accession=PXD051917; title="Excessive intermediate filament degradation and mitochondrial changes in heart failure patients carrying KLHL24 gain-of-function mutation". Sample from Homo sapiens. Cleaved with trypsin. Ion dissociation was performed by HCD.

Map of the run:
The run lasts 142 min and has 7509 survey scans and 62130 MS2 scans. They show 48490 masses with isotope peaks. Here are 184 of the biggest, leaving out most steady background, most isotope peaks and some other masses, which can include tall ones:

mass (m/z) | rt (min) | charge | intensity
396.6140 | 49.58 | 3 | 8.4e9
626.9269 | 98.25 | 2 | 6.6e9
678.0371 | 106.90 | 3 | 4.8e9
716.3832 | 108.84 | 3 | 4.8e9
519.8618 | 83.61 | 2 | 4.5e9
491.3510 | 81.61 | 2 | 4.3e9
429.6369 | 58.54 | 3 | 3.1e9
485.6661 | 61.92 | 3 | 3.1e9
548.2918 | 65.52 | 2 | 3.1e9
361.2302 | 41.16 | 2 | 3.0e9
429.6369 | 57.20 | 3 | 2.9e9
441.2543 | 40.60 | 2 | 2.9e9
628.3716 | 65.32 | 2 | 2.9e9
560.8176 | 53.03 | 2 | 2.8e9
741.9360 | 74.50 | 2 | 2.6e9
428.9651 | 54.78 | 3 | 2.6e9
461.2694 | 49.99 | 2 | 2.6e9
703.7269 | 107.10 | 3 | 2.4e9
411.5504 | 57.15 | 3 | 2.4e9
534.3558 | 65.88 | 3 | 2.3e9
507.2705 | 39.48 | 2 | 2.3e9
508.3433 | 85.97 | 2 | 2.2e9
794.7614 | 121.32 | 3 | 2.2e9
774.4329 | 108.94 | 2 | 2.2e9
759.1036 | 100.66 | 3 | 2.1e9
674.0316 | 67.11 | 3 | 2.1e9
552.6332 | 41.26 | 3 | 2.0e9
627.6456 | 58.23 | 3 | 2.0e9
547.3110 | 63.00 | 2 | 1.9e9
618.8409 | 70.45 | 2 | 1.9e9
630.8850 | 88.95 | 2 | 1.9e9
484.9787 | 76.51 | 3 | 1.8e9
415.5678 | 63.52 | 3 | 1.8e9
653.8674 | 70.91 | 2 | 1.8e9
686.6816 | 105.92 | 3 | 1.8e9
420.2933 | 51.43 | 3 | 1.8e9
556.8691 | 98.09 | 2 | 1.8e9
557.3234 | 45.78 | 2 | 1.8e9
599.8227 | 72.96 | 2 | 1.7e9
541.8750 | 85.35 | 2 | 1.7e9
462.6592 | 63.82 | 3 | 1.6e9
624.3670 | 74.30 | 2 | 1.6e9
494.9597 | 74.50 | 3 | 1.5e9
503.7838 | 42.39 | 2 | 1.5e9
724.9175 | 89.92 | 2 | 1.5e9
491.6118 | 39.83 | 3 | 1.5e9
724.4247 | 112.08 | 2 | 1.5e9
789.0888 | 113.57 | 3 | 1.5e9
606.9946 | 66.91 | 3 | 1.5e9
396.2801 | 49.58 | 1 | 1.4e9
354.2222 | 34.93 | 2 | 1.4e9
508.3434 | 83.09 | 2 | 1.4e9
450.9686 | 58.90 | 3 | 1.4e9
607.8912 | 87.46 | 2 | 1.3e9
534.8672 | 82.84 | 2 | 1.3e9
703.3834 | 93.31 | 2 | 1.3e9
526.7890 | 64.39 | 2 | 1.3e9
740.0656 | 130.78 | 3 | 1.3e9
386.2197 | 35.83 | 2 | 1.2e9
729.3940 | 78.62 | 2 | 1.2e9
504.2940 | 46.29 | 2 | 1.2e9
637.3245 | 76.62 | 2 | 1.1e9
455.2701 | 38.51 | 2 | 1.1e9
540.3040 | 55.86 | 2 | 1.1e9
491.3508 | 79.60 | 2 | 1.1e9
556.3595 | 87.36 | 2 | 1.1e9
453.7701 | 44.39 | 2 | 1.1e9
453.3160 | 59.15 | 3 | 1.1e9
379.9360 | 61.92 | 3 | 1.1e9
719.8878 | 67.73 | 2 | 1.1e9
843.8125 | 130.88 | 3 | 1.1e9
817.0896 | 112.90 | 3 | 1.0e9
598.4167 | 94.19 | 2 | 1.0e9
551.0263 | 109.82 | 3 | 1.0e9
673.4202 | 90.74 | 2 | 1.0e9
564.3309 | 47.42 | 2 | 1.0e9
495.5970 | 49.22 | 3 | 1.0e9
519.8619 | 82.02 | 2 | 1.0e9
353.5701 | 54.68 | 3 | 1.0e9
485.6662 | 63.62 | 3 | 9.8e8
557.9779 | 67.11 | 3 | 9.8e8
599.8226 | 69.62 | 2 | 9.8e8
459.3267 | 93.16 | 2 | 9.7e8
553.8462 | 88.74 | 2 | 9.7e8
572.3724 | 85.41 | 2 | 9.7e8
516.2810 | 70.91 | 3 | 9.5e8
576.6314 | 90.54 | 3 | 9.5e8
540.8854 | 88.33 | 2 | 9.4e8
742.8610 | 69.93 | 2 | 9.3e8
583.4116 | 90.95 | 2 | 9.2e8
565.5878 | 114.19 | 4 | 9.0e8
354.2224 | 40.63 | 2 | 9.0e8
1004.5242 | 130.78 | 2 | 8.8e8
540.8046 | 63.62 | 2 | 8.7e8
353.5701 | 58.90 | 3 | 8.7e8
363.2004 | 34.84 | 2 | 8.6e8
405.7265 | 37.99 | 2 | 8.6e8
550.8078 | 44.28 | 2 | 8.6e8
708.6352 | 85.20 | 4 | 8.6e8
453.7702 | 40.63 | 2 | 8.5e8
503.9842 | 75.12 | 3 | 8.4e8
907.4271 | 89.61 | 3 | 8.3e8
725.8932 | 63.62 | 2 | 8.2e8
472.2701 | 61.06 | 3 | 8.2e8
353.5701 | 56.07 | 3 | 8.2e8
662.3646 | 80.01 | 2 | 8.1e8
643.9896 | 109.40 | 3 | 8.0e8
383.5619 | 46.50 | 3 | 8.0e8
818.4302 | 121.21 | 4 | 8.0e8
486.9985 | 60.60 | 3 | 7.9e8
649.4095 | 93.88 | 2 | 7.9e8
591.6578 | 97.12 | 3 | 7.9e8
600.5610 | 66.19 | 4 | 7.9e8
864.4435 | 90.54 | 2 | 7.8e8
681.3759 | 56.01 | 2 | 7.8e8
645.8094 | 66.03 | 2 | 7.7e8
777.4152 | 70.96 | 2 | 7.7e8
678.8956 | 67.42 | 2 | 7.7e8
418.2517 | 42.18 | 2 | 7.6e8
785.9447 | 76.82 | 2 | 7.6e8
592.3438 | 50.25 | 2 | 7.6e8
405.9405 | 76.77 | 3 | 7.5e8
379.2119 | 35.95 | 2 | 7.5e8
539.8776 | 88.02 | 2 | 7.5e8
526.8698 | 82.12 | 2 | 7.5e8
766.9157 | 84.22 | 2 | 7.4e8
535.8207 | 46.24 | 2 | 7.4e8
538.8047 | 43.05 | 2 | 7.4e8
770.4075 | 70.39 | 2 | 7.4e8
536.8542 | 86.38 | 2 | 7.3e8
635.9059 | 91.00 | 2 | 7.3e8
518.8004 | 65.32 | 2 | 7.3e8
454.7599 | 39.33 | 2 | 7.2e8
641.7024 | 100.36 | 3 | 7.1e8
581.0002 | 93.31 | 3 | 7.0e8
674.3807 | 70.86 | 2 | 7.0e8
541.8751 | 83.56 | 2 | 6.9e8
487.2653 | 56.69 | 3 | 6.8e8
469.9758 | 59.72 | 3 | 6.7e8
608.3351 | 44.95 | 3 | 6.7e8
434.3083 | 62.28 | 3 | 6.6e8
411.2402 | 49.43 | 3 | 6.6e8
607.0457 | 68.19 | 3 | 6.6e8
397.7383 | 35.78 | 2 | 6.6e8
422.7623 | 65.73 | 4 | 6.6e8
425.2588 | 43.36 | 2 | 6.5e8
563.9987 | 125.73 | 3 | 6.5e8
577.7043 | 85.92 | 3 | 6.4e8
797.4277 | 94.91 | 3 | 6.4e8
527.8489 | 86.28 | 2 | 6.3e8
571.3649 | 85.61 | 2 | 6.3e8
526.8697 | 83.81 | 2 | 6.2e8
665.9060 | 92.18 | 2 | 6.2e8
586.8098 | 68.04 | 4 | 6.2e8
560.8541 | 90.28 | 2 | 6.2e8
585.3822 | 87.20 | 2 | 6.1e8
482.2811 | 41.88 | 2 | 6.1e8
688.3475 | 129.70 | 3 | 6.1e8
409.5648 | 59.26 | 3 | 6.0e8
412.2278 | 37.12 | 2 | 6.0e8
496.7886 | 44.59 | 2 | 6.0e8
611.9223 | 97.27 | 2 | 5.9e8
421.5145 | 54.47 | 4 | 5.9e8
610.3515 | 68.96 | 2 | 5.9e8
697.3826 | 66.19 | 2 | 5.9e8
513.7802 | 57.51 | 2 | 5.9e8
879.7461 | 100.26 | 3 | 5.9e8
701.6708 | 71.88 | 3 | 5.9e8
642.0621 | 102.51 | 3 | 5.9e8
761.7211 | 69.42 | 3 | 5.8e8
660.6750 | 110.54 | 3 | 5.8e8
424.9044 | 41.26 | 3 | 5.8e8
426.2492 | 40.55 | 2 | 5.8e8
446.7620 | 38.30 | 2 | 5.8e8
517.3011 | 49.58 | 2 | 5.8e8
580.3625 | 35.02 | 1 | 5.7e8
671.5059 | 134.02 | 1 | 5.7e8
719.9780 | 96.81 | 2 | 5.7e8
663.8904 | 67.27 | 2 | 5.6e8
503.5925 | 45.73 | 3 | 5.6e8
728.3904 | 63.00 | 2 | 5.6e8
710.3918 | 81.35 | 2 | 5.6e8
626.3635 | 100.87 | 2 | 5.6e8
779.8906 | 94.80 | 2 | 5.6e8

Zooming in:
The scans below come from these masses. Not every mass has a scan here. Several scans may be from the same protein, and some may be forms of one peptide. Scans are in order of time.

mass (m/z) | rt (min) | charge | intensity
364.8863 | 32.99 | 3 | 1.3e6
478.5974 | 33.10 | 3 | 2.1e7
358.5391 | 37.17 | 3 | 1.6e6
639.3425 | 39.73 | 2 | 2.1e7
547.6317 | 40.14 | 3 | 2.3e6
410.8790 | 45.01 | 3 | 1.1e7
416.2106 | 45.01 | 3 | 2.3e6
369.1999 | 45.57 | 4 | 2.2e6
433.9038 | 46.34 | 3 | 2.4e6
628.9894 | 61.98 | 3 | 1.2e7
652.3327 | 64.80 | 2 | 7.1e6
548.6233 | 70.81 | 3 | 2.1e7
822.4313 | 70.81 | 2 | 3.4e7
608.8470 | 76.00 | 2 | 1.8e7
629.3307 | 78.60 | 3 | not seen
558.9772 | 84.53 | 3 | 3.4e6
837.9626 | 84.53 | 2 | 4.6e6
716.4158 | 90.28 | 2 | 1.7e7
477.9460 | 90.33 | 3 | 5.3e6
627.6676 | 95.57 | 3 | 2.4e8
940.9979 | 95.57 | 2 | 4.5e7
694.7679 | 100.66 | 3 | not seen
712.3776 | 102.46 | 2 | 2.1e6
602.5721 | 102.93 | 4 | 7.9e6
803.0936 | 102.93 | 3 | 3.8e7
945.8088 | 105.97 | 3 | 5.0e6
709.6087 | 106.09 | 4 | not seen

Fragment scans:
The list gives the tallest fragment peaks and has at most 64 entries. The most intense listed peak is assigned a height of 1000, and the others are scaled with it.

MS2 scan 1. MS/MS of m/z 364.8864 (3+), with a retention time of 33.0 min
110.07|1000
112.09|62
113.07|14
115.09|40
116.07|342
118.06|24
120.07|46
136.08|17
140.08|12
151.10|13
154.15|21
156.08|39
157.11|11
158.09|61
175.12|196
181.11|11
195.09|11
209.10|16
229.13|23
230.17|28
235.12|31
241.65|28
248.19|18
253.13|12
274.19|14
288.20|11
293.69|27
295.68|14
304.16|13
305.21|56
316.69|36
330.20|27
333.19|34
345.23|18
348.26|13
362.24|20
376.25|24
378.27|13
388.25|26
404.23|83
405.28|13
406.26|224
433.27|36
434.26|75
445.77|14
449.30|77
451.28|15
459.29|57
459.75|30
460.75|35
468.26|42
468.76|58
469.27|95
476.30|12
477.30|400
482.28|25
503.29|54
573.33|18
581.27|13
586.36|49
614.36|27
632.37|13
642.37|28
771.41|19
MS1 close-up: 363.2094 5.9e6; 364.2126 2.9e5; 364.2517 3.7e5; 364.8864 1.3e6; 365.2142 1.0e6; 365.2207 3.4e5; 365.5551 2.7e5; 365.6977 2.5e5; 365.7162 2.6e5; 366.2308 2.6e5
Potential peptides:
- [TMTpro]-ERVASAR [confident, 99%]
Source protein: Perilipin-3 (PLIN3, O60664)
Identified fragments: {"y1": 175.12, "y3": 333.19, "y4": 404.23, "y5": 503.29, "y6^2": 330.20, "b1": 434.26, "b2^2": 295.68, "y1-H2O": 157.11, "y1-NH3": 158.09, "y2-NH3": 229.13, "y6-NH3": 642.37, "b2-NH3": 573.33, "a1": 406.26, "imm. R-NH3": 112.09, "whole tag": 305.21}

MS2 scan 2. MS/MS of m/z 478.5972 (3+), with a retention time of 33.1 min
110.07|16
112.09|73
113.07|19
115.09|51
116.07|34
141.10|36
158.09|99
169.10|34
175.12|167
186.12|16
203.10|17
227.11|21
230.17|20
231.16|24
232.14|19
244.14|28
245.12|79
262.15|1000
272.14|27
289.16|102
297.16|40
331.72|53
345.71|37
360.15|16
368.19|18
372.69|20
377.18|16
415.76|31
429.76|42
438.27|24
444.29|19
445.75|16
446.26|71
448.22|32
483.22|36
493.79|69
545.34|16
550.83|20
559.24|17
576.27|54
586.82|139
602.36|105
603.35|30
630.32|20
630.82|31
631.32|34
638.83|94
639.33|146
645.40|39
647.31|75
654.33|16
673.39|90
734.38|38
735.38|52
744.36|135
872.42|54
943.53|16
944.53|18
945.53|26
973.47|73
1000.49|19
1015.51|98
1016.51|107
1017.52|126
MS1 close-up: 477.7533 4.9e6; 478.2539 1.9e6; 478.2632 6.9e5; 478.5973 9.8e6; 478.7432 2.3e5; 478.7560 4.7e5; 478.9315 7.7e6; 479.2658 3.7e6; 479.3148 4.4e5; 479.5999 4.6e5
Potential peptides:
- [TMTpro]-RTGAPAQADSR [confident, 99%]
Source protein: Transcription factor BTF3 (BTF3, P20290)
Identified fragments: {"y1": 175.12, "y2": 262.15, "y3": 377.18, "y4": 448.22, "y5": 576.27, "y6": 647.31, "y7": 744.36, "y7^2": 372.69, "y9": 872.42, "y10": 973.47, "b1^2": 231.16, "b4^2": 345.71, "b6^2": 429.76, "b7^2": 493.79, "b9^2": 586.82, "y1-NH3": 158.09, "y2-H2O": 244.14, "y2-NH3": 245.12, "y3-NH3": 360.15, "y5-NH3": 559.24, "b2-NH3": 545.34, "b3-NH3": 602.36, "b4-NH3": 673.39, "internal AP-CO": 141.10, "internal AP": 169.10, "internal PAQ": 297.16, "internal APAQ": 368.19, "internal PAQAD": 483.22, "imm. R-NH3": 112.09}

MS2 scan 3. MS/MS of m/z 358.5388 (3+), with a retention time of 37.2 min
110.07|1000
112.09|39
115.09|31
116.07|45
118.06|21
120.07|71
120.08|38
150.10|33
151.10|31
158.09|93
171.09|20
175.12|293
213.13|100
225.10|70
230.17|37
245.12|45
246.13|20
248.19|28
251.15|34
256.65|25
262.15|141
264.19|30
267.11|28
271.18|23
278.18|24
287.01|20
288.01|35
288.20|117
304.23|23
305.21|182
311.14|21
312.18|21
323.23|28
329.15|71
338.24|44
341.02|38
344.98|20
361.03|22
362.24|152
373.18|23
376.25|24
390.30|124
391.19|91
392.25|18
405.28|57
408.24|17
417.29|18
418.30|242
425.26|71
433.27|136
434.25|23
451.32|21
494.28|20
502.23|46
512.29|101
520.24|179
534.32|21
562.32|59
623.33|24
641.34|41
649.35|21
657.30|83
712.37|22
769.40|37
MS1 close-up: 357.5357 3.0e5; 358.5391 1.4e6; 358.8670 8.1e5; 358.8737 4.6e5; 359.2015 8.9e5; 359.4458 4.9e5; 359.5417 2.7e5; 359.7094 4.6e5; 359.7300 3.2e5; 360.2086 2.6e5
Potential peptides:
- [TMTpro]-GAESHLR [confident, 99%]
Source protein: PWWP domain-containing DNA repair factor 3A (PWWP3A, Q2TAK8) (or a close relative)
Identified fragments: {"y1": 175.12, "y2": 288.20, "y3": 425.26, "y3^2": 213.13, "y4": 512.29, "y4^2": 256.65, "y5": 641.34, "y6": 712.37, "b1": 362.24, "b2": 433.27, "b3": 562.32, "b4": 649.35, "y1-NH3": 158.09, "y2-NH3": 271.18, "y3-NH3": 408.24, "y4-H2O": 494.28, "y5-H2O": 623.33, "a2": 405.28, "a3": 534.32, "internal SH": 225.10, "internal HL": 251.15, "imm. H": 110.07, "imm. R-NH3": 112.09, "whole tag": 305.21}

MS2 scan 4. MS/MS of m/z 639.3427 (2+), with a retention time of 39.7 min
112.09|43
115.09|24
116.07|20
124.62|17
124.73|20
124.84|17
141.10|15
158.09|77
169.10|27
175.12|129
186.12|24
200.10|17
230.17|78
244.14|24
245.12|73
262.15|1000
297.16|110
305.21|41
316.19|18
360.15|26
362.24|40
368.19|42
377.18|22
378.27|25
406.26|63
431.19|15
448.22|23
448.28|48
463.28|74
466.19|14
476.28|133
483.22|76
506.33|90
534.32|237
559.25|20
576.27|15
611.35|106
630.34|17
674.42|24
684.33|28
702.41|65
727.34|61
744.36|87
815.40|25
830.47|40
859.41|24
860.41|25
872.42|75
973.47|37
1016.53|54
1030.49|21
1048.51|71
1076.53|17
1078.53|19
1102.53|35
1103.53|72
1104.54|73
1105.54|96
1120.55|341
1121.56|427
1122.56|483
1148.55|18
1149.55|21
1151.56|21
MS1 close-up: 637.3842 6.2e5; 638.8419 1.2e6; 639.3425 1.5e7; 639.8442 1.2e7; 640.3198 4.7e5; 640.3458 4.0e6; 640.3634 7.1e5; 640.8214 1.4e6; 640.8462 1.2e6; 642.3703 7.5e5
Compared with scan 2, this peptide measures about 156.10 Da lighter. Recurring here: that scan's y1, y2, y3, y4, y5, y7 and y9.
Potential peptides:
- [TMTpro]-TGAPAQADSR [confident, 99%]
Source protein: Transcription factor BTF3 (BTF3, P20290)
Identified fragments: {"y1": 175.12, "y2": 262.15, "y3": 377.18, "y4": 448.22, "y5": 576.27, "y7": 744.36, "y8": 815.40, "y9": 872.42, "b1": 406.26, "b2": 463.28, "b3": 534.32, "b5": 702.41, "b6": 830.47, "b8": 1016.53, "y1-NH3": 158.09, "y2-H2O": 244.14, "y2-NH3": 245.12, "y3-NH3": 360.15, "y4-NH3": 431.19, "y5-NH3": 559.25, "y7-NH3": 727.34, "a1": 378.27, "a3": 506.33, "a5": 674.42, "precursor-H2O^2": 630.34, "internal AP-CO": 141.10, "internal AP": 169.10, "internal AQ": 200.10, "internal PAQ": 297.16, "internal APAQ": 368.19, "internal PAQAD": 483.22, "imm. R-NH3": 112.09, "whole tag": 305.21}

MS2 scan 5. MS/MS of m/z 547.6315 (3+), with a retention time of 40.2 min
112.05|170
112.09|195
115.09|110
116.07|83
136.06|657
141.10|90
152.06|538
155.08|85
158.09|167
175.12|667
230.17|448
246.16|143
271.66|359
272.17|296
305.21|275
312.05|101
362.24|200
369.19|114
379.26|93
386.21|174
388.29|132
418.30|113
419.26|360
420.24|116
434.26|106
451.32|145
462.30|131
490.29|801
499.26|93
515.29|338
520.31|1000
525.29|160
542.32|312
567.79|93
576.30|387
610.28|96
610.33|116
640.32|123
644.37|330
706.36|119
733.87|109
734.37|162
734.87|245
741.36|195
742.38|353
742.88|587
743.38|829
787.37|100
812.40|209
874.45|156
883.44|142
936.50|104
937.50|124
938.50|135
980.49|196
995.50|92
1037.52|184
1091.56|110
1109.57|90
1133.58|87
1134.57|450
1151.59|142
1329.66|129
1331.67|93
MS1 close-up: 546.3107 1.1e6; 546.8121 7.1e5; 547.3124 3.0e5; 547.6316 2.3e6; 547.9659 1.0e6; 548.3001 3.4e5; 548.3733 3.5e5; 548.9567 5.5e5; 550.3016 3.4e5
Potential peptides:
- [TMTpro]-GQPGPAATDRNPR [confident, 99%]
Source protein: Fibroblast growth factor 5 (FGF5, P12034)
Identified fragments: {"y1": 175.12, "y2": 272.17, "y3": 386.21, "y4": 542.32, "y4^2": 271.66, "y9^2": 499.26, "y11": 1151.59, "y11^2": 576.30, "b1": 362.24, "b2": 490.29, "b4": 644.37, "y1-NH3": 158.09, "y3-NH3": 369.19, "y4-NH3": 525.29, "y6-NH3": 741.36, "y7-NH3": 812.40, "y8-NH3": 883.44, "y9-NH3": 980.49, "y10-NH3": 1037.52, "y11-H2O": 1133.58, "y11-NH3": 1134.57, "y11-NH3^2": 567.79, "a2": 462.30, "imm. R-NH3": 112.09, "whole tag": 305.21}

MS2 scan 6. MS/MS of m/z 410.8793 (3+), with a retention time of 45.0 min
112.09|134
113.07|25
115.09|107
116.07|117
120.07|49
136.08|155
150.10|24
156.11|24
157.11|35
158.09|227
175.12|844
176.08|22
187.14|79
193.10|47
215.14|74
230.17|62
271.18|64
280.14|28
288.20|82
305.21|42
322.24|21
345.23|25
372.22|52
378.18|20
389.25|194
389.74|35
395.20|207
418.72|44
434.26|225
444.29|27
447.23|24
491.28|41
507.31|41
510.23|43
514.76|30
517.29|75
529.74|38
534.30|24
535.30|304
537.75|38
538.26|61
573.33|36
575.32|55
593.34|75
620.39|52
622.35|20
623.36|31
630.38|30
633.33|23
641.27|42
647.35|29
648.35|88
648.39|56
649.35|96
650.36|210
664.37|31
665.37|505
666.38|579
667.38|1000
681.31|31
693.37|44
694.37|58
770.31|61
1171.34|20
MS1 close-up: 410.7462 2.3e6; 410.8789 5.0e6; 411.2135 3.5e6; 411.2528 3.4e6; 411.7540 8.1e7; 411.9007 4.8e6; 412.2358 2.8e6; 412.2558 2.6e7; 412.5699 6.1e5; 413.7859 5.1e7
Potential peptides:
- [TMTpro]-REMDGYR [confident, 99%]
Source protein: UDP-glucose:glycoprotein glucosyltransferase 1 (UGGT1, Q9NYU2) (or a close relative)
Identified fragments: {"y1": 175.12, "y3": 395.20, "y4": 510.23, "y5": 641.27, "y6": 770.31, "b4^2": 418.72, "b5^2": 447.23, "y1-H2O": 157.11, "y1-NH3": 158.09, "y3-NH3": 378.18, "b2-NH3": 573.33, "imm. R-NH3": 112.09, "imm. Y": 136.08, "whole tag": 305.21}

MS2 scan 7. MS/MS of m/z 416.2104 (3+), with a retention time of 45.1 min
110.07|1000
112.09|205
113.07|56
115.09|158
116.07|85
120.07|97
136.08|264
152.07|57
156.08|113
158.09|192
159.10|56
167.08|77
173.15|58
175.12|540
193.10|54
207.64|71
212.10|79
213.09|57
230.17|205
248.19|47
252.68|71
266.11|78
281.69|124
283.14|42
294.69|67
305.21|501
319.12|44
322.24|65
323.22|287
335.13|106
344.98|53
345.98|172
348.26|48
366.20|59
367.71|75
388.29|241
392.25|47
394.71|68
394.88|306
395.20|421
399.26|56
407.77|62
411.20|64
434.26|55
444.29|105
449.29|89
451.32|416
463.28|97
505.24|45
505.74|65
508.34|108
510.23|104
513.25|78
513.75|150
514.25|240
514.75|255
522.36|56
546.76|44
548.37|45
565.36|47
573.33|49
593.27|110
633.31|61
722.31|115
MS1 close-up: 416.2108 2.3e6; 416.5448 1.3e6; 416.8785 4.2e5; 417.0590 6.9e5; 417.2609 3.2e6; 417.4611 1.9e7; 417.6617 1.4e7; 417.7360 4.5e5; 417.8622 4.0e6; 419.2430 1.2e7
Against scan 6, the neutral mass is about 15.99 Da heavier. Shared peaks include that scan's y1, y3 and y4.
Potential peptides:
- [TMTpro]-REM[Oxidation]DGYR [fairly confident, 95%]
Source protein: UDP-glucose:glycoprotein glucosyltransferase 1 (UGGT1, Q9NYU2) (or a close relative)
Identified fragments: {"y1": 175.12, "y3": 395.20, "y4": 510.23, "y1-NH3": 158.09, "y5-CH4SO": 593.27, "y6-CH4SO": 722.31, "b2-NH3": 573.33, "precursor-CH4SO^3": 394.88, "imm. R-NH3": 112.09, "imm. Y": 136.08, "whole tag": 305.21}

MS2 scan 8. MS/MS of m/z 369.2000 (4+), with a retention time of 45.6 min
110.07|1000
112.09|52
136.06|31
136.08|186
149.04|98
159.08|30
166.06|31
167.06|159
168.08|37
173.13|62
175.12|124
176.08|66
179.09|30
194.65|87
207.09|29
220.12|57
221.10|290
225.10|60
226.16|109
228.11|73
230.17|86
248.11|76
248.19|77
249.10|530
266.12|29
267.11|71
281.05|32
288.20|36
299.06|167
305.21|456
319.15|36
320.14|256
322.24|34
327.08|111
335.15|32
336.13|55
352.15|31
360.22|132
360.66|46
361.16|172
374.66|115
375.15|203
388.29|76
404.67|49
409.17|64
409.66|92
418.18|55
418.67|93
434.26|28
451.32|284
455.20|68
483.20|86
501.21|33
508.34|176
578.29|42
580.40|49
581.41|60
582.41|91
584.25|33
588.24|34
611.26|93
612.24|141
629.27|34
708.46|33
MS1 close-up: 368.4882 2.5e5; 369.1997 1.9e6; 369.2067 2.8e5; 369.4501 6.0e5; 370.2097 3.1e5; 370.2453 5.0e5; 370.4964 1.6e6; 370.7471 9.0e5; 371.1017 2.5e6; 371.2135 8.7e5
Potential peptides:
- QHAYEHSLGK[TMTpro] [confident, 99%]
Source protein: Perilipin-3 (PLIN3, O60664)
Identified fragments: {"y1": 451.32, "y1^2": 226.16, "y2": 508.34, "y4": 708.46, "b2": 266.12, "b5": 629.27, "b2-H2O": 248.11, "b2-NH3": 249.10, "b3-H2O": 319.15, "b3-NH3": 320.14, "b4-NH3": 483.20, "b5-H2O": 611.26, "b5-NH3": 612.24, "b6-H2O^2": 374.66, "b6-NH3^2": 375.15, "b7-H2O^2": 418.18, "b7-NH3^2": 418.67, "internal HS-H2O": 207.09, "internal HS": 225.10, "internal EH": 267.11, "internal HAYE": 501.21, "imm. H": 110.07, "imm. Y": 136.08, "whole tag": 305.21}

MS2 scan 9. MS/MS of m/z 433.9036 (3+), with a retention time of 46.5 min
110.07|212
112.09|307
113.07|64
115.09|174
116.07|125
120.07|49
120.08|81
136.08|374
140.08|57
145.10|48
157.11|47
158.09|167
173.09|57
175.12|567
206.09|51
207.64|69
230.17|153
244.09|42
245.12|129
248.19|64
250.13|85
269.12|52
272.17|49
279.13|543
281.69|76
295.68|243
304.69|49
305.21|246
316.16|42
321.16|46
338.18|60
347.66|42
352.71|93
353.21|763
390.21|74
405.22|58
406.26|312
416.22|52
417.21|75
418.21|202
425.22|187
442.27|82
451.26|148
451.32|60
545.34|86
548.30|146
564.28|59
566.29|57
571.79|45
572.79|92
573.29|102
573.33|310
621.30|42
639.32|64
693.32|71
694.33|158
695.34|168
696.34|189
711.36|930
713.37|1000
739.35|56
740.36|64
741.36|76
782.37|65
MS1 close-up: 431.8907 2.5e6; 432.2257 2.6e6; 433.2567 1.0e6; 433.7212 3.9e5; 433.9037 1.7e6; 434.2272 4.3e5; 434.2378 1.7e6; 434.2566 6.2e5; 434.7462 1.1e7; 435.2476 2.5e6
Potential peptides:
- [TMTpro]-GRSEDIYR [confident, 99%]
Source protein: UDP-glucose:glycoprotein glucosyltransferase 1 (UGGT1, Q9NYU2)
Identified fragments: {"y1": 175.12, "y2": 338.18, "y3": 451.26, "y4": 566.29, "y5": 695.34, "y6": 782.37, "b5^2": 425.22, "y1-H2O": 157.11, "y1-NH3": 158.09, "y2-NH3": 321.16, "imm. R-NH3": 112.09, "imm. Y": 136.08, "whole tag": 305.21}

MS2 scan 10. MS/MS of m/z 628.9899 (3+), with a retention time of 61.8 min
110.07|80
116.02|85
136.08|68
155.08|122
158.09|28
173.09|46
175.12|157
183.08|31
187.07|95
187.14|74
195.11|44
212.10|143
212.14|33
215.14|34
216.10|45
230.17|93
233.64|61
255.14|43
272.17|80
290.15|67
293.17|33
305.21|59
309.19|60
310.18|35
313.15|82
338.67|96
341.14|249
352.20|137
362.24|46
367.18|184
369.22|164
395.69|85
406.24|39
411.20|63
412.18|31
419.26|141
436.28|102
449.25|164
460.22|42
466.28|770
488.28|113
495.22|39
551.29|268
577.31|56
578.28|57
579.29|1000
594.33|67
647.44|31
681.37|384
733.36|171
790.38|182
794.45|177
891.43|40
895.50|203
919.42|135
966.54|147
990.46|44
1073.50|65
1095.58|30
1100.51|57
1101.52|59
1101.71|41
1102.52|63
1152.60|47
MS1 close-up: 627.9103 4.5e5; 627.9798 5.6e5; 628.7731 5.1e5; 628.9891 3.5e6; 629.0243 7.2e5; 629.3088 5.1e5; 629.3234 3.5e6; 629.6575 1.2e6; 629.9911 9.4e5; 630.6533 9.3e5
Potential peptides:
- [TMTpro]-GGC[Carbamidomethyl]PGGEATLSQPPPR [confident, 99%]
Source protein: Transcription factor BTF3 (BTF3, P20290)
Identified fragments: {"y1": 175.12, "y2": 272.17, "y3": 369.22, "y4": 466.28, "y4^2": 233.64, "y5": 594.33, "y6": 681.37, "y7": 794.45, "y8": 895.50, "y9": 966.54, "y10": 1095.58, "y11": 1152.60, "b1": 362.24, "b2": 419.26, "b3": 579.29, "b5": 733.36, "b6": 790.38, "b7": 919.42, "b8": 990.46, "y1-NH3": 158.09, "y2-NH3": 255.14, "y3-NH3": 352.20, "y4-NH3": 449.25, "y5-NH3": 577.31, "b9-H2O": 1073.50, "a3": 551.29, "a7": 891.43, "internal PG": 155.08, "internal AT": 173.09, "internal GE": 187.07, "internal TL-CO": 187.14, "internal PP": 195.11, "internal PGG": 212.10, "internal TL": 215.14, "internal SQ": 216.10, "internal SQP": 313.15, "internal PGGE": 341.14, "internal PGGEA": 412.18, "whole tag": 305.21}

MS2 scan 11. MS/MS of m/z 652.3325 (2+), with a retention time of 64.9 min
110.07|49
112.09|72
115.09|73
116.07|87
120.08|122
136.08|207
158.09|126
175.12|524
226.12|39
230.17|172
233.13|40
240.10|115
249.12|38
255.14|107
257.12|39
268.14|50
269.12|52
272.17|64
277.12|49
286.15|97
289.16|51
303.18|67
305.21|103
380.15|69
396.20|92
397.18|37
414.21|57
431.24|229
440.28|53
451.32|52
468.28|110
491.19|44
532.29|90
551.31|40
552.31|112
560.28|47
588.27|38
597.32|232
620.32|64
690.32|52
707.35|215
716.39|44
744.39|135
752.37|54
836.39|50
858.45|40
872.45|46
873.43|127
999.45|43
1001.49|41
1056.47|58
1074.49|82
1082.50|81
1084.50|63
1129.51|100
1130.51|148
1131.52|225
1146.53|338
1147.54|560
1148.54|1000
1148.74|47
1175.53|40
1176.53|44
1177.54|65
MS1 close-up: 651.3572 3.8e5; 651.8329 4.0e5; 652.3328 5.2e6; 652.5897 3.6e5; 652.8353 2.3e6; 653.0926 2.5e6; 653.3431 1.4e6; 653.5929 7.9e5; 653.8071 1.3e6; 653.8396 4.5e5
Potential peptides:
- [TMTpro]-YEFEQQR [confident, 99%]
Source protein: NAD kinase 2, mitochondrial (NADK2, Q4G0N4)
Identified fragments: {"y1": 175.12, "y2": 303.18, "y3": 431.24, "y4": 560.28, "y5": 707.35, "y6": 836.39, "b1": 468.28, "b2": 597.32, "b3": 744.39, "b4": 873.43, "b5": 1001.49, "y1-NH3": 158.09, "y2-NH3": 286.15, "y3-NH3": 414.21, "y5-NH3": 690.32, "a1": 440.28, "a3": 716.39, "imm. R-NH3": 112.09, "imm. F": 120.08, "imm. Y": 136.08, "whole tag": 305.21}

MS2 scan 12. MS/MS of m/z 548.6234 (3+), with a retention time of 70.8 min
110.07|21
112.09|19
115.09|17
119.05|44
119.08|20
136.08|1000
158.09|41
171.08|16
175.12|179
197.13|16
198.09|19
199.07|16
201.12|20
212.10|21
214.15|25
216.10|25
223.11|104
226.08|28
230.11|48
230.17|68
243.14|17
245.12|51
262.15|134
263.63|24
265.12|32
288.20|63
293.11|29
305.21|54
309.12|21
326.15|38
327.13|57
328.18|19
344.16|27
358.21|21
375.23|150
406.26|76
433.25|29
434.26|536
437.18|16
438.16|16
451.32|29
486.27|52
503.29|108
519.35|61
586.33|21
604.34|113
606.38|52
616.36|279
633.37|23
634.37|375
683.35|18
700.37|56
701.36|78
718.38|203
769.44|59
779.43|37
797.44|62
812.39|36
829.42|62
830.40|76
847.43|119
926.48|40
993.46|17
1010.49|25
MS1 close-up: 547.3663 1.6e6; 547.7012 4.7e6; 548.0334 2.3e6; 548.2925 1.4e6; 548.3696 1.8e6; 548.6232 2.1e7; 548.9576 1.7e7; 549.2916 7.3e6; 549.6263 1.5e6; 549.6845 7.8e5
Potential peptides:
- [TMTpro]-EISYENTQISR [confident, 99%]
Source protein: UDP-glucose:glycoprotein glucosyltransferase 1 (UGGT1, Q9NYU2)
Identified fragments: {"y1": 175.12, "y2": 262.15, "y3": 375.23, "y4": 503.29, "y5": 604.34, "y6": 718.38, "y7": 847.43, "y8": 1010.49, "b1": 434.26, "b3": 634.37, "b4": 797.44, "b5": 926.48, "y1-NH3": 158.09, "y2-NH3": 245.12, "y3-NH3": 358.21, "y4-NH3": 486.27, "y4-H2O^2": 243.14, "y5-H2O": 586.33, "y6-H2O": 700.37, "y6-NH3": 701.36, "y7-H2O": 829.42, "y7-NH3": 830.40, "y8-NH3": 993.46, "b3-H2O": 616.36, "b4-H2O": 779.43, "a1": 406.26, "a2": 519.35, "a3": 606.38, "a4": 769.44, "internal NT-H2O": 198.09, "internal IS": 201.12, "internal TQ-H2O": 212.10, "internal NT": 216.10, "internal TQ": 230.11, "internal YE-CO": 265.12, "internal YE": 293.11, "internal NTQ-H2O": 326.15, "internal NTQ": 344.16, "imm. R-NH3": 112.09, "imm. Y": 136.08, "whole tag": 305.21}

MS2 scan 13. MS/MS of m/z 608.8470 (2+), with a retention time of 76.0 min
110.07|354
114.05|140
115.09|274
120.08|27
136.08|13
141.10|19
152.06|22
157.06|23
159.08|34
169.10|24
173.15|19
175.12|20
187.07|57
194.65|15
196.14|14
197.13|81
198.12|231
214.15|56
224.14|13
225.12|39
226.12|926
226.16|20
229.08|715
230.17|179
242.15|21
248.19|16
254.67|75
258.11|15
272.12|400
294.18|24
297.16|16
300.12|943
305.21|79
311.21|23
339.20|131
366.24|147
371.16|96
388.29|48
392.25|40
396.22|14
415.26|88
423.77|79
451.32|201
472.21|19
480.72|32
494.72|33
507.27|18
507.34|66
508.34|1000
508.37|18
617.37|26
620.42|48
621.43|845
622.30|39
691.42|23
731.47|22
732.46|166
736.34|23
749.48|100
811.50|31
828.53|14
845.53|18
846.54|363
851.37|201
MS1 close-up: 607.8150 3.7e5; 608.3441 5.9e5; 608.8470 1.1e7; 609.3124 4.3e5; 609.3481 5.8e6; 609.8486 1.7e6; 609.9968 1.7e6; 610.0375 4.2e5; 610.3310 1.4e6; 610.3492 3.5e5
Potential peptides:
- [Acetyl]-ADAAPQLGK[TMTpro] [confident, 99%]
Source protein: m7GpppX diphosphatase (DCPS, Q96C86)
Identified fragments: {"y1": 451.32, "y2": 508.34, "y3": 621.43, "y4": 749.48, "y5": 846.54, "y5^2": 423.77, "b1": 114.05, "b2": 229.08, "b3": 300.12, "b4": 371.16, "y4-H2O": 731.47, "y4-NH3": 732.46, "y5-NH3^2": 415.26, "a3": 272.12, "internal AP-CO": 141.10, "internal DA-CO": 159.08, "internal AP": 169.10, "internal DA": 187.07, "internal PQ-CO": 198.12, "internal QL-CO": 214.15, "internal PQ": 226.12, "internal QL": 242.15, "internal DAA": 258.11, "internal APQ": 297.16, "internal PQL": 339.20, "internal PQLG": 396.22, "whole tag": 305.21}

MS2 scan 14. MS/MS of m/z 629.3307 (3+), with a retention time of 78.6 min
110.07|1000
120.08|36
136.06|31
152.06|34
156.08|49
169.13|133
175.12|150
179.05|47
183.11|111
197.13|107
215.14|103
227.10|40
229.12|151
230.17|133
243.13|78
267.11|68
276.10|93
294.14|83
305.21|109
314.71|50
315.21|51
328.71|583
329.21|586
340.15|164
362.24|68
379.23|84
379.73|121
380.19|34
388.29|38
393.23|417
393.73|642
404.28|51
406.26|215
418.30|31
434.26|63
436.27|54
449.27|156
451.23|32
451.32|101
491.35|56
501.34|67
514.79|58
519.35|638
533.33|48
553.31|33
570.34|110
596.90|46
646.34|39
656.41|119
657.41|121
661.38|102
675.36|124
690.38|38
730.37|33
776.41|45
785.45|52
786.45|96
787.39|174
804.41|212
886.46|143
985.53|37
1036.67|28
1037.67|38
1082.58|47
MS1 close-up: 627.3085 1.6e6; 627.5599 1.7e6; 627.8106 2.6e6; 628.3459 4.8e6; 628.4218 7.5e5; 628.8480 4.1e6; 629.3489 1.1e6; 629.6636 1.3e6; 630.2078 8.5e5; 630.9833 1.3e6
Potential peptides:
- [TMTpro]-GSPEEPVVGC[Carbamidomethyl]PLGQR [fairly confident, 90%]
Source protein: PWWP domain-containing DNA repair factor 3A (PWWP3A, Q2TAK8)
Identified fragments: {"y1": 175.12, "y5": 570.34, "y6": 730.37, "y7": 787.39, "y8": 886.46, "y9": 985.53, "y10": 1082.58, "b1": 362.24, "b2": 449.27, "b4": 675.36, "b5": 804.41, "y5-NH3": 553.31, "a5": 776.41, "whole tag": 305.21}

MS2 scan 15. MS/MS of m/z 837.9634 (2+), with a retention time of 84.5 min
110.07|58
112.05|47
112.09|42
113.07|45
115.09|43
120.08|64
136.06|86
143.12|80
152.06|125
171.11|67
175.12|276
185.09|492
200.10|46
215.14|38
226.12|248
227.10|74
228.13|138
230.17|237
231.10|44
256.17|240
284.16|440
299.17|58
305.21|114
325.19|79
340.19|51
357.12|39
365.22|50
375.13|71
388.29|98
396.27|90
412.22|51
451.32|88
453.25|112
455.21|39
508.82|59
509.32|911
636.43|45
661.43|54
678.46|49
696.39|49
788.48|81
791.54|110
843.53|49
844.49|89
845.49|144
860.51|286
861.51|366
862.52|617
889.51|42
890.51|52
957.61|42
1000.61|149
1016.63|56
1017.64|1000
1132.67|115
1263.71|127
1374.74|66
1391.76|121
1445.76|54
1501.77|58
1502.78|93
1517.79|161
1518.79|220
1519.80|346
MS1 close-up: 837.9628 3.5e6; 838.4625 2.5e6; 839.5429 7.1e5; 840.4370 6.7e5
Potential peptides:
- [Acetyl]-AAVQMDPELAK[TMTpro]R [confident, 99%]
Source protein: Protein AAR2 homolog (AAR2, Q9Y312)
Identified fragments: {"y1": 175.12, "y3": 678.46, "y4": 791.54, "y6": 1017.64, "y6^2": 509.32, "y7": 1132.67, "y8": 1263.71, "y9": 1391.76, "y9^2": 696.39, "b2": 185.09, "b3": 284.16, "b4": 412.22, "y3-NH3": 661.43, "y6-NH3": 1000.61, "y9-NH3": 1374.74, "a3": 256.17, "internal AV-CO": 143.12, "internal AV": 171.11, "internal PE": 227.10, "internal VQ": 228.13, "internal AVQ": 299.17, "internal PEL": 340.19, "internal QMD": 375.13, "internal DPEL": 455.21, "internal PELAK[TMTpro]": 843.53, "imm. R-NH3": 112.09, "whole tag": 305.21}

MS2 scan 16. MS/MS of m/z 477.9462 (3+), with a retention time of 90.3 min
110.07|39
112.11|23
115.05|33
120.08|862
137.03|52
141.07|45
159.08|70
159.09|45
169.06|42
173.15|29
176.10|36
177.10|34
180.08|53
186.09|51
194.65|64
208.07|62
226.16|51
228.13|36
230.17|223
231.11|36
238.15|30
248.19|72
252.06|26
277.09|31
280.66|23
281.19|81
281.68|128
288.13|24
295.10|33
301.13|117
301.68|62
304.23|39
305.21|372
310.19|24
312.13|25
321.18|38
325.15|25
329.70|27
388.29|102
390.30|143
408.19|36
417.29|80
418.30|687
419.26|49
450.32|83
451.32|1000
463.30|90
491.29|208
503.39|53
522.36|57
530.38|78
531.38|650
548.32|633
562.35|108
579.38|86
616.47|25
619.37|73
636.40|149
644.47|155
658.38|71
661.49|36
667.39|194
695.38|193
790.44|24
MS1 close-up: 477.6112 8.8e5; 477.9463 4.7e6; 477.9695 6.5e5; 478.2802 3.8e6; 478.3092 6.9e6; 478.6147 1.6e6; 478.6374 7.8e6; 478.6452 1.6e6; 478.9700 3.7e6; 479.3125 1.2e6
Potential peptides:
- [TMTpro]-WGFTGQK[TMTpro] [confident, 99%]
Source protein: UDP-glucose:glycoprotein glucosyltransferase 1 (UGGT1, Q9NYU2)
Identified fragments: {"y1": 451.32, "y1^2": 226.16, "y2": 579.38, "y3": 636.40, "b1": 491.29, "b2": 548.32, "b3": 695.38, "y2-NH3": 562.35, "y2-NH3^2": 281.68, "y3-NH3": 619.37, "y3-NH3^2": 310.19, "a1": 463.30, "a3": 667.39, "internal TG-H2O": 141.07, "internal TG": 159.08, "internal GQ": 186.09, "imm. F": 120.08, "imm. W": 159.09, "whole tag": 305.21}

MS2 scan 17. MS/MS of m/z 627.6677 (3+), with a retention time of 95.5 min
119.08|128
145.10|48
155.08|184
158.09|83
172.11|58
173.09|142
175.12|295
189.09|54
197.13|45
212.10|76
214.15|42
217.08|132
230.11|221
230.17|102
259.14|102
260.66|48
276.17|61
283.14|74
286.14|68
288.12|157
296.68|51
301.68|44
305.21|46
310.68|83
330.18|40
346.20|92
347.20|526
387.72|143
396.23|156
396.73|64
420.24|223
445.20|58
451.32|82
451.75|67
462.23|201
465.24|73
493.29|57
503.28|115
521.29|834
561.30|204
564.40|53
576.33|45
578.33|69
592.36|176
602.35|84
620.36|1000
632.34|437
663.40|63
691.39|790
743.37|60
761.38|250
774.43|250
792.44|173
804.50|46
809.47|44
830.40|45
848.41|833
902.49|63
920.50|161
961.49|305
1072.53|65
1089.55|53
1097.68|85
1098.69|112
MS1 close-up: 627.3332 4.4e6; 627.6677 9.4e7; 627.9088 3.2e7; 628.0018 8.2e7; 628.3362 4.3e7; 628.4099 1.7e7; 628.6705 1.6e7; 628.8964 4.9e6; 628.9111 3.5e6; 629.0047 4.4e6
Potential peptides:
- [TMTpro]-DTVATQLSEAVDATR [confident, 99%]
Source protein: Perilipin-3 (PLIN3, O60664)
Identified fragments: {"y1": 175.12, "y2": 276.17, "y3": 347.20, "y4": 462.23, "y5": 561.30, "y6": 632.34, "y7": 761.38, "y8": 848.41, "y9": 961.49, "y10": 1089.55, "b1": 420.24, "b2": 521.29, "b3": 620.36, "b4": 691.39, "b5": 792.44, "b6": 920.50, "y1-NH3": 158.09, "y2-NH3": 259.14, "y3-NH3": 330.18, "y4-NH3": 445.20, "y7-H2O": 743.37, "y8-H2O": 830.40, "y10-NH3": 1072.53, "b2-H2O": 503.28, "b3-H2O": 602.35, "b5-H2O": 774.43, "b6-H2O": 902.49, "a2": 493.29, "a3": 592.36, "a4": 663.40, "internal AT-CO": 145.10, "internal AT-H2O": 155.08, "internal AT": 173.09, "internal SE-CO": 189.09, "internal TQ-H2O": 212.10, "internal SE": 217.08, "internal TQ": 230.11, "internal AVD": 286.14, "internal SEA": 288.12, "whole tag": 305.21}

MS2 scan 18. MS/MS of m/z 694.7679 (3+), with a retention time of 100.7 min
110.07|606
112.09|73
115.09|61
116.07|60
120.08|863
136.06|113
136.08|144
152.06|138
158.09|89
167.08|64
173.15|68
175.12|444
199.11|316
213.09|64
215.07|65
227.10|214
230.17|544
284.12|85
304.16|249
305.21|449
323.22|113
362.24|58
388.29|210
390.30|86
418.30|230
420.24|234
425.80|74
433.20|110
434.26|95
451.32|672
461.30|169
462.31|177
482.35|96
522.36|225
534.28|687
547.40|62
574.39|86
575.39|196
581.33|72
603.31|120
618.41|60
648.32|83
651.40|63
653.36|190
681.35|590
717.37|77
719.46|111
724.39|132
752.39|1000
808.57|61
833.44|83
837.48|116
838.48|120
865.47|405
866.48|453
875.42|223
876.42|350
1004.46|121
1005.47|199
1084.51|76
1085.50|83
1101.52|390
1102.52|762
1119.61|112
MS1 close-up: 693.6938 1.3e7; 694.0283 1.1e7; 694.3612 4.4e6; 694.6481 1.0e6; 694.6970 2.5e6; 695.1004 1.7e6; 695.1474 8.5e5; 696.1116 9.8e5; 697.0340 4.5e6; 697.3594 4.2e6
Potential peptides:
- [TMTpro]-LK[TMTpro]LPANWEAK[TMTpro] [fairly confident, 90%]
Source protein: Pre-mRNA-splicing factor SYF2 (SYF2, O95926)
Identified fragments: {"y1": 451.32, "y2": 522.36, "y3": 651.40, "y4": 837.48, "y7": 1119.61, "b1": 418.30, "b2^2": 425.80, "b3^2": 482.35, "a1": 390.30, "whole tag": 305.21, "y4 13C": 838.48}

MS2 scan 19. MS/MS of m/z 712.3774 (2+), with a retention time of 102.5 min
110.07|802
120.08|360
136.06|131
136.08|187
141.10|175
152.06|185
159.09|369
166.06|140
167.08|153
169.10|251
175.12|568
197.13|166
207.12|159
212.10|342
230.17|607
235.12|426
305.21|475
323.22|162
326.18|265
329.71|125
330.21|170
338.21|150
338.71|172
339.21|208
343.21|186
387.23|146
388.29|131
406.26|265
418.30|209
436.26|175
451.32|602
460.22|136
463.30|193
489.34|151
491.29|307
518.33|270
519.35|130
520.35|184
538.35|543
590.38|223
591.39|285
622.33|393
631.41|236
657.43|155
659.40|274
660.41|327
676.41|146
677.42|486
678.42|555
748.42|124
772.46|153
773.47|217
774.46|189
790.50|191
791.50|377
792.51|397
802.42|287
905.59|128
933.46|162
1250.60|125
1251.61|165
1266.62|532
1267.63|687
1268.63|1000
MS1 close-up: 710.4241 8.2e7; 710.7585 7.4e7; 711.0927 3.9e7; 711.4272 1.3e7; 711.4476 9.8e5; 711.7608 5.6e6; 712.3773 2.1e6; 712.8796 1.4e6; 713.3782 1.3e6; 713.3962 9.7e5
Potential peptides:
- [TMTpro]-WMPFTNPAR [tentative, 40%]
- something unlisted [tentative, 60%]
Source protein: DNA methyltransferase 1-associated protein 1 (DMAP1, Q9NPF5), if the peptide is right
Identified fragments: {"y1": 175.12, "y3": 343.21, "y7": 802.42, "y8": 933.46, "b1": 491.29, "b2": 622.33, "y3-NH3": 326.18, "a1": 463.30, "imm. F": 120.08, "imm. W": 159.09, "whole tag": 305.21}

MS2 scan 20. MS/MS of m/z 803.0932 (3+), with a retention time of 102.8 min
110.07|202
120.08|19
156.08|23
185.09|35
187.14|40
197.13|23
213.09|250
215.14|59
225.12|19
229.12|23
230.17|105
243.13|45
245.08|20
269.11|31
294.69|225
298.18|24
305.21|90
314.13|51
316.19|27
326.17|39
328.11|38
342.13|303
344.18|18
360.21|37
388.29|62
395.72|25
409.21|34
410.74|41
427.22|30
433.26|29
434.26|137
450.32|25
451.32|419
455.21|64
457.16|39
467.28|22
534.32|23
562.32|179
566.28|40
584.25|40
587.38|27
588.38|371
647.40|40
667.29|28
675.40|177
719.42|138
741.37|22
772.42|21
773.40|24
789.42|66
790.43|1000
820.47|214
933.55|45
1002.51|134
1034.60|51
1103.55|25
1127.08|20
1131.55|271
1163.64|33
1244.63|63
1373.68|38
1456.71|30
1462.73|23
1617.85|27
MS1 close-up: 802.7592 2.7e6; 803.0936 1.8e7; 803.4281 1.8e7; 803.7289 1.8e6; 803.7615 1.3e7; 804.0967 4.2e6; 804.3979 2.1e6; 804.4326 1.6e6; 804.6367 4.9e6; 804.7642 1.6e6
Potential peptides:
- [TMTpro]-EQLDPDELETITMHK[TMTpro] [confident, 99%]
Source protein: UDP-glucose:glycoprotein glucosyltransferase 1 (UGGT1, Q9NYU2)
Identified fragments: {"y1": 451.32, "y2": 588.38, "y2^2": 294.69, "y3": 719.42, "y3^2": 360.21, "y4": 820.47, "y4^2": 410.74, "y5": 933.55, "y5^2": 467.28, "y6": 1034.60, "y7": 1163.64, "y11": 1617.85, "b1": 434.26, "b2": 562.32, "b3": 675.40, "b4": 790.43, "b6": 1002.51, "b7": 1131.55, "b8": 1244.63, "b9": 1373.68, "b4-H2O": 772.42, "b4-NH3": 773.40, "b10-H2O": 1456.71, "a2": 534.32, "a3": 647.40, "a7": 1103.55, "internal DP-CO": 185.09, "internal TI-CO": 187.14, "internal TI-H2O": 197.13, "internal DP": 213.09, "internal TI": 215.14, "internal EL-H2O": 225.12, "internal LD": 229.12, "internal EL": 243.13, "internal DE": 245.08, "internal MH": 269.11, "internal TIT-H2O": 298.18, "internal TIT": 316.19, "internal LDP": 326.17, "internal DPD": 328.11, "internal PDE": 342.13, "internal LET": 344.18, "internal PDEL": 455.21, "internal DPDE": 457.16, "internal PDELE": 584.25, "imm. H": 110.07, "whole tag": 305.21}

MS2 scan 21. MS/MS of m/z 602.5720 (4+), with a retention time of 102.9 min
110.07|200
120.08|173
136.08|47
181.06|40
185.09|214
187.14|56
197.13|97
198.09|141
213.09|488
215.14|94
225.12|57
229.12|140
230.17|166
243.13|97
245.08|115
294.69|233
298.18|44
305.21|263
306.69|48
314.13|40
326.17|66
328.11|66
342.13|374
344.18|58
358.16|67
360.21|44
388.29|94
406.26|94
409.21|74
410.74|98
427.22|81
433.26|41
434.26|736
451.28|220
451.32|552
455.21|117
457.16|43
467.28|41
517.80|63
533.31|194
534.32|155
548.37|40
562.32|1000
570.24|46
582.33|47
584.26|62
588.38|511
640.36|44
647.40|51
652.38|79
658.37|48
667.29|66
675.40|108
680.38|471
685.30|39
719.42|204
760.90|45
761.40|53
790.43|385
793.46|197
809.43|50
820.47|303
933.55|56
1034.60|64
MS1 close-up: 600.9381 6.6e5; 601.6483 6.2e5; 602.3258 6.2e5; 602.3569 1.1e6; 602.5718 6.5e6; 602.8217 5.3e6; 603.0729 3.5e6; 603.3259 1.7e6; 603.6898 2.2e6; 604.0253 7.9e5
Same neutral mass as scan 20, in a different charge state and at about the same time. The peaks in common include that scan's y2^2, y3, y3^2, y4, y4^2, y5, y5^2 and y6.
Potential peptides:
- [TMTpro]-EQLDPDELETITMHK[TMTpro] [confident, 99%]
Source protein: UDP-glucose:glycoprotein glucosyltransferase 1 (UGGT1, Q9NYU2)
Identified fragments: {"y1": 451.32, "y2": 588.38, "y2^2": 294.69, "y3": 719.42, "y3^2": 360.21, "y4": 820.47, "y4^2": 410.74, "y5": 933.55, "y5^2": 467.28, "y6": 1034.60, "y6^2": 517.80, "y7^2": 582.33, "y10^2": 760.90, "y11^2": 809.43, "b1": 434.26, "b2": 562.32, "b3": 675.40, "b4": 790.43, "b3-NH3": 658.37, "a1": 406.26, "a2": 534.32, "a3": 647.40, "internal DP-CO": 185.09, "internal TI-CO": 187.14, "internal TI-H2O": 197.13, "internal DP": 213.09, "internal TI": 215.14, "internal EL-H2O": 225.12, "internal LD": 229.12, "internal EL": 243.13, "internal DE": 245.08, "internal LDP": 326.17, "internal DPD": 328.11, "internal PDE": 342.13, "internal LET": 344.18, "internal DEL": 358.16, "internal PDEL": 455.21, "internal DPDE": 457.16, "internal PDELE": 584.26, "internal PDELET": 685.30, "imm. H": 110.07, "whole tag": 305.21, "y10^2 13C": 761.40}

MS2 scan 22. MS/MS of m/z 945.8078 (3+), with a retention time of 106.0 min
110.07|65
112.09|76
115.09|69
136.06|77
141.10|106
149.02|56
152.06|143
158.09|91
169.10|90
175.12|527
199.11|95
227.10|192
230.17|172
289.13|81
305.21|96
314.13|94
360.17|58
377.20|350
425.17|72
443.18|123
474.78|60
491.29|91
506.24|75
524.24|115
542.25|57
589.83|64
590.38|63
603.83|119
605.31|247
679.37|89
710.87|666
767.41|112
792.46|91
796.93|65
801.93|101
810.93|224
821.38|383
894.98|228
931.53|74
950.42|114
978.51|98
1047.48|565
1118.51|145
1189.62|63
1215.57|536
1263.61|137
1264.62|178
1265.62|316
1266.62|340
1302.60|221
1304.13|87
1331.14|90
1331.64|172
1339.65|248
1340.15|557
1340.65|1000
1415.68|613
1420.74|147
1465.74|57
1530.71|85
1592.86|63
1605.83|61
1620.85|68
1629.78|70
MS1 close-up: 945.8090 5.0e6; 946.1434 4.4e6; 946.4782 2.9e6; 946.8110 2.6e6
Potential peptides:
- [TMTpro]-WSTLREEVDLSPAPESEVEAMR [confident, 99%]
Source protein: Protein AAR2 homolog (AAR2, Q9Y312)
Identified fragments: {"y1": 175.12, "y3": 377.20, "y4": 506.24, "y5": 605.31, "y7": 821.38, "y8": 950.42, "y9": 1047.48, "y9^2": 524.24, "y10": 1118.51, "y11": 1215.57, "y12": 1302.60, "y13": 1415.68, "y14": 1530.71, "y15": 1629.78, "b1": 491.29, "b3": 679.37, "b4": 792.46, "b5^2": 474.78, "b7^2": 603.83, "b9": 1420.74, "b9^2": 710.87, "b10^2": 767.41, "b11": 1620.85, "b11^2": 810.93, "b13^2": 894.98, "y1-NH3": 158.09, "y2-NH3": 289.13, "y3-NH3": 360.17, "b5-NH3": 931.53, "b7-NH3": 1189.62, "b11-H2O^2": 801.93, "a11": 1592.86, "internal PA-CO": 141.10, "internal PA": 169.10, "internal PE-CO": 199.11, "internal PE": 227.10, "internal PES": 314.13, "internal PESE": 443.18, "internal PESEV": 542.25, "imm. R-NH3": 112.09, "whole tag": 305.21}

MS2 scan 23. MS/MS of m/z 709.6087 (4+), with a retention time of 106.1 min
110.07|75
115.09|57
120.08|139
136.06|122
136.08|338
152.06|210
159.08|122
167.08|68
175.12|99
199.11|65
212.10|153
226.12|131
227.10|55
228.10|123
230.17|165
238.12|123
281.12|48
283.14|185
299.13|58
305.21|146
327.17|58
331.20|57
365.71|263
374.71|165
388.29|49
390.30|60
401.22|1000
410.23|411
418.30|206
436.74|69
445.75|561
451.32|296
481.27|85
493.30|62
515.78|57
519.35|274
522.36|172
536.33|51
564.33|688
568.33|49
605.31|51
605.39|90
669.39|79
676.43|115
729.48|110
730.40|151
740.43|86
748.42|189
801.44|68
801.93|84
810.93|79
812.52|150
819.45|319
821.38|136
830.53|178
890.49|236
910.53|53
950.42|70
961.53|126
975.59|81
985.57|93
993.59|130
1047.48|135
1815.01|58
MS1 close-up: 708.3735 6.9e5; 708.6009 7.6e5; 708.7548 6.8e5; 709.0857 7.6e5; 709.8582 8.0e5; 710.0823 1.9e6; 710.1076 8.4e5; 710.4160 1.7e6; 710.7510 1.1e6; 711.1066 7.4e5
The same neutral mass as scan 22, in a different charge state and at about the same time. Recurring here: scan 22's b11^2, y1, y5, y7, y8 and y9.
Potential peptides:
- [TMTpro]-WSTLREEVDLSPAPESEVEAMR [fairly confident, 90%]
Source protein: Protein AAR2 homolog (AAR2, Q9Y312)
Identified fragments: {"y1": 175.12, "y5": 605.31, "y7": 821.38, "y8": 950.42, "y9": 1047.48, "b11^2": 810.93, "b11-H2O^2": 801.93, "whole tag": 305.21}

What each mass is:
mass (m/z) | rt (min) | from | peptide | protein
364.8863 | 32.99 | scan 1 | [TMTpro]-ERVASAR | PLIN3
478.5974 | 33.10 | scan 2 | [TMTpro]-RTGAPAQADSR | BTF3
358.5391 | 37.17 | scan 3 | [TMTpro]-GAESHLR | PWWP3A (or a close relative)
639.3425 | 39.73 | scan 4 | [TMTpro]-TGAPAQADSR | BTF3
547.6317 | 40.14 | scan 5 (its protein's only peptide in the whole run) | [TMTpro]-GQPGPAATDRNPR | FGF5 (rests on one peptide)
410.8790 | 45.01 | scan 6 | [TMTpro]-REMDGYR | UGGT1 (or a close relative)
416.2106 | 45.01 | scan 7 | [TMTpro]-REM[Oxidation]DGYR | UGGT1 (or a close relative)
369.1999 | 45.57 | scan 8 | QHAYEHSLGK[TMTpro] | PLIN3
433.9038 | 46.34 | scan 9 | [TMTpro]-GRSEDIYR | UGGT1
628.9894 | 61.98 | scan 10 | [TMTpro]-GGC[Carbamidomethyl]PGGEATLSQPPPR | BTF3
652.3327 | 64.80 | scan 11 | [TMTpro]-YEFEQQR | NADK2
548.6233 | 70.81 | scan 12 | [TMTpro]-EISYENTQISR | UGGT1
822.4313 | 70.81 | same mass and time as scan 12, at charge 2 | [TMTpro]-EISYENTQISR | UGGT1
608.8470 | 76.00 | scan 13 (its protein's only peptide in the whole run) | [Acetyl]-ADAAPQLGK[TMTpro] | DCPS (rests on one peptide)
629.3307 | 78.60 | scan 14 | [TMTpro]-GSPEEPVVGC[Carbamidomethyl]PLGQR | PWWP3A
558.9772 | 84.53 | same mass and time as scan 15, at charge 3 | [Acetyl]-AAVQMDPELAK[TMTpro]R | AAR2
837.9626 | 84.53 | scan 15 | [Acetyl]-AAVQMDPELAK[TMTpro]R | AAR2
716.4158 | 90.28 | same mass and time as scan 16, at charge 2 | [TMTpro]-WGFTGQK[TMTpro] | UGGT1
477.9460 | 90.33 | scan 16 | [TMTpro]-WGFTGQK[TMTpro] | UGGT1
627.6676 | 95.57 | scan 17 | [TMTpro]-DTVATQLSEAVDATR | PLIN3
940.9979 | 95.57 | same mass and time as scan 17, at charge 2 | [TMTpro]-DTVATQLSEAVDATR | PLIN3
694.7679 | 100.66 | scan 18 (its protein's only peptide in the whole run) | [TMTpro]-LK[TMTpro]LPANWEAK[TMTpro] | SYF2 (rests on one peptide)
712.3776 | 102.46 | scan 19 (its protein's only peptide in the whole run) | [TMTpro]-WMPFTNPAR (only a guess) | DMAP1, if the peptide is right (rests on one peptide)
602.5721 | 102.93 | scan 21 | [TMTpro]-EQLDPDELETITMHK[TMTpro] | UGGT1
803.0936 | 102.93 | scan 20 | [TMTpro]-EQLDPDELETITMHK[TMTpro] | UGGT1
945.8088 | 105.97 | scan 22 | [TMTpro]-WSTLREEVDLSPAPESEVEAMR | AAR2
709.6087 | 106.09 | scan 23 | [TMTpro]-WSTLREEVDLSPAPESEVEAMR | AAR2

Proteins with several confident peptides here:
- Scans 1, 8 and 17: 3 peptides of Perilipin-3 (PLIN3, O60664). These scans cover residues 141-155, 248-257 and 392-398 of its 434 residues.
- Scans 2, 4 and 10: 3 peptides of Transcription factor BTF3 (BTF3, P20290). These scans cover residues 3-13 and 20-35 of its 206 residues.
- Scans 3 and 14: 2 peptides of PWWP domain-containing DNA repair factor 3A (PWWP3A, Q2TAK8). These scans cover residues 539-553 and 584-590 of its 710 residues. 1 of the peptides could also come from a close relative.
- Scans 6, 7, 9, 12, 16, 20 and 21: 5 peptides of UDP-glucose:glycoprotein glucosyltransferase 1 (UGGT1, Q9NYU2). These scans cover residues 644-658, 802-812, 1170-1177, 1238-1244 and 1390-1396 of its 1555 residues. 1 of the peptides could also come from a close relative.
- Scans 15, 22 and 23: 2 peptides of Protein AAR2 homolog (AAR2, Q9Y312). These scans cover residues 2-13 and 91-112 of its 384 residues.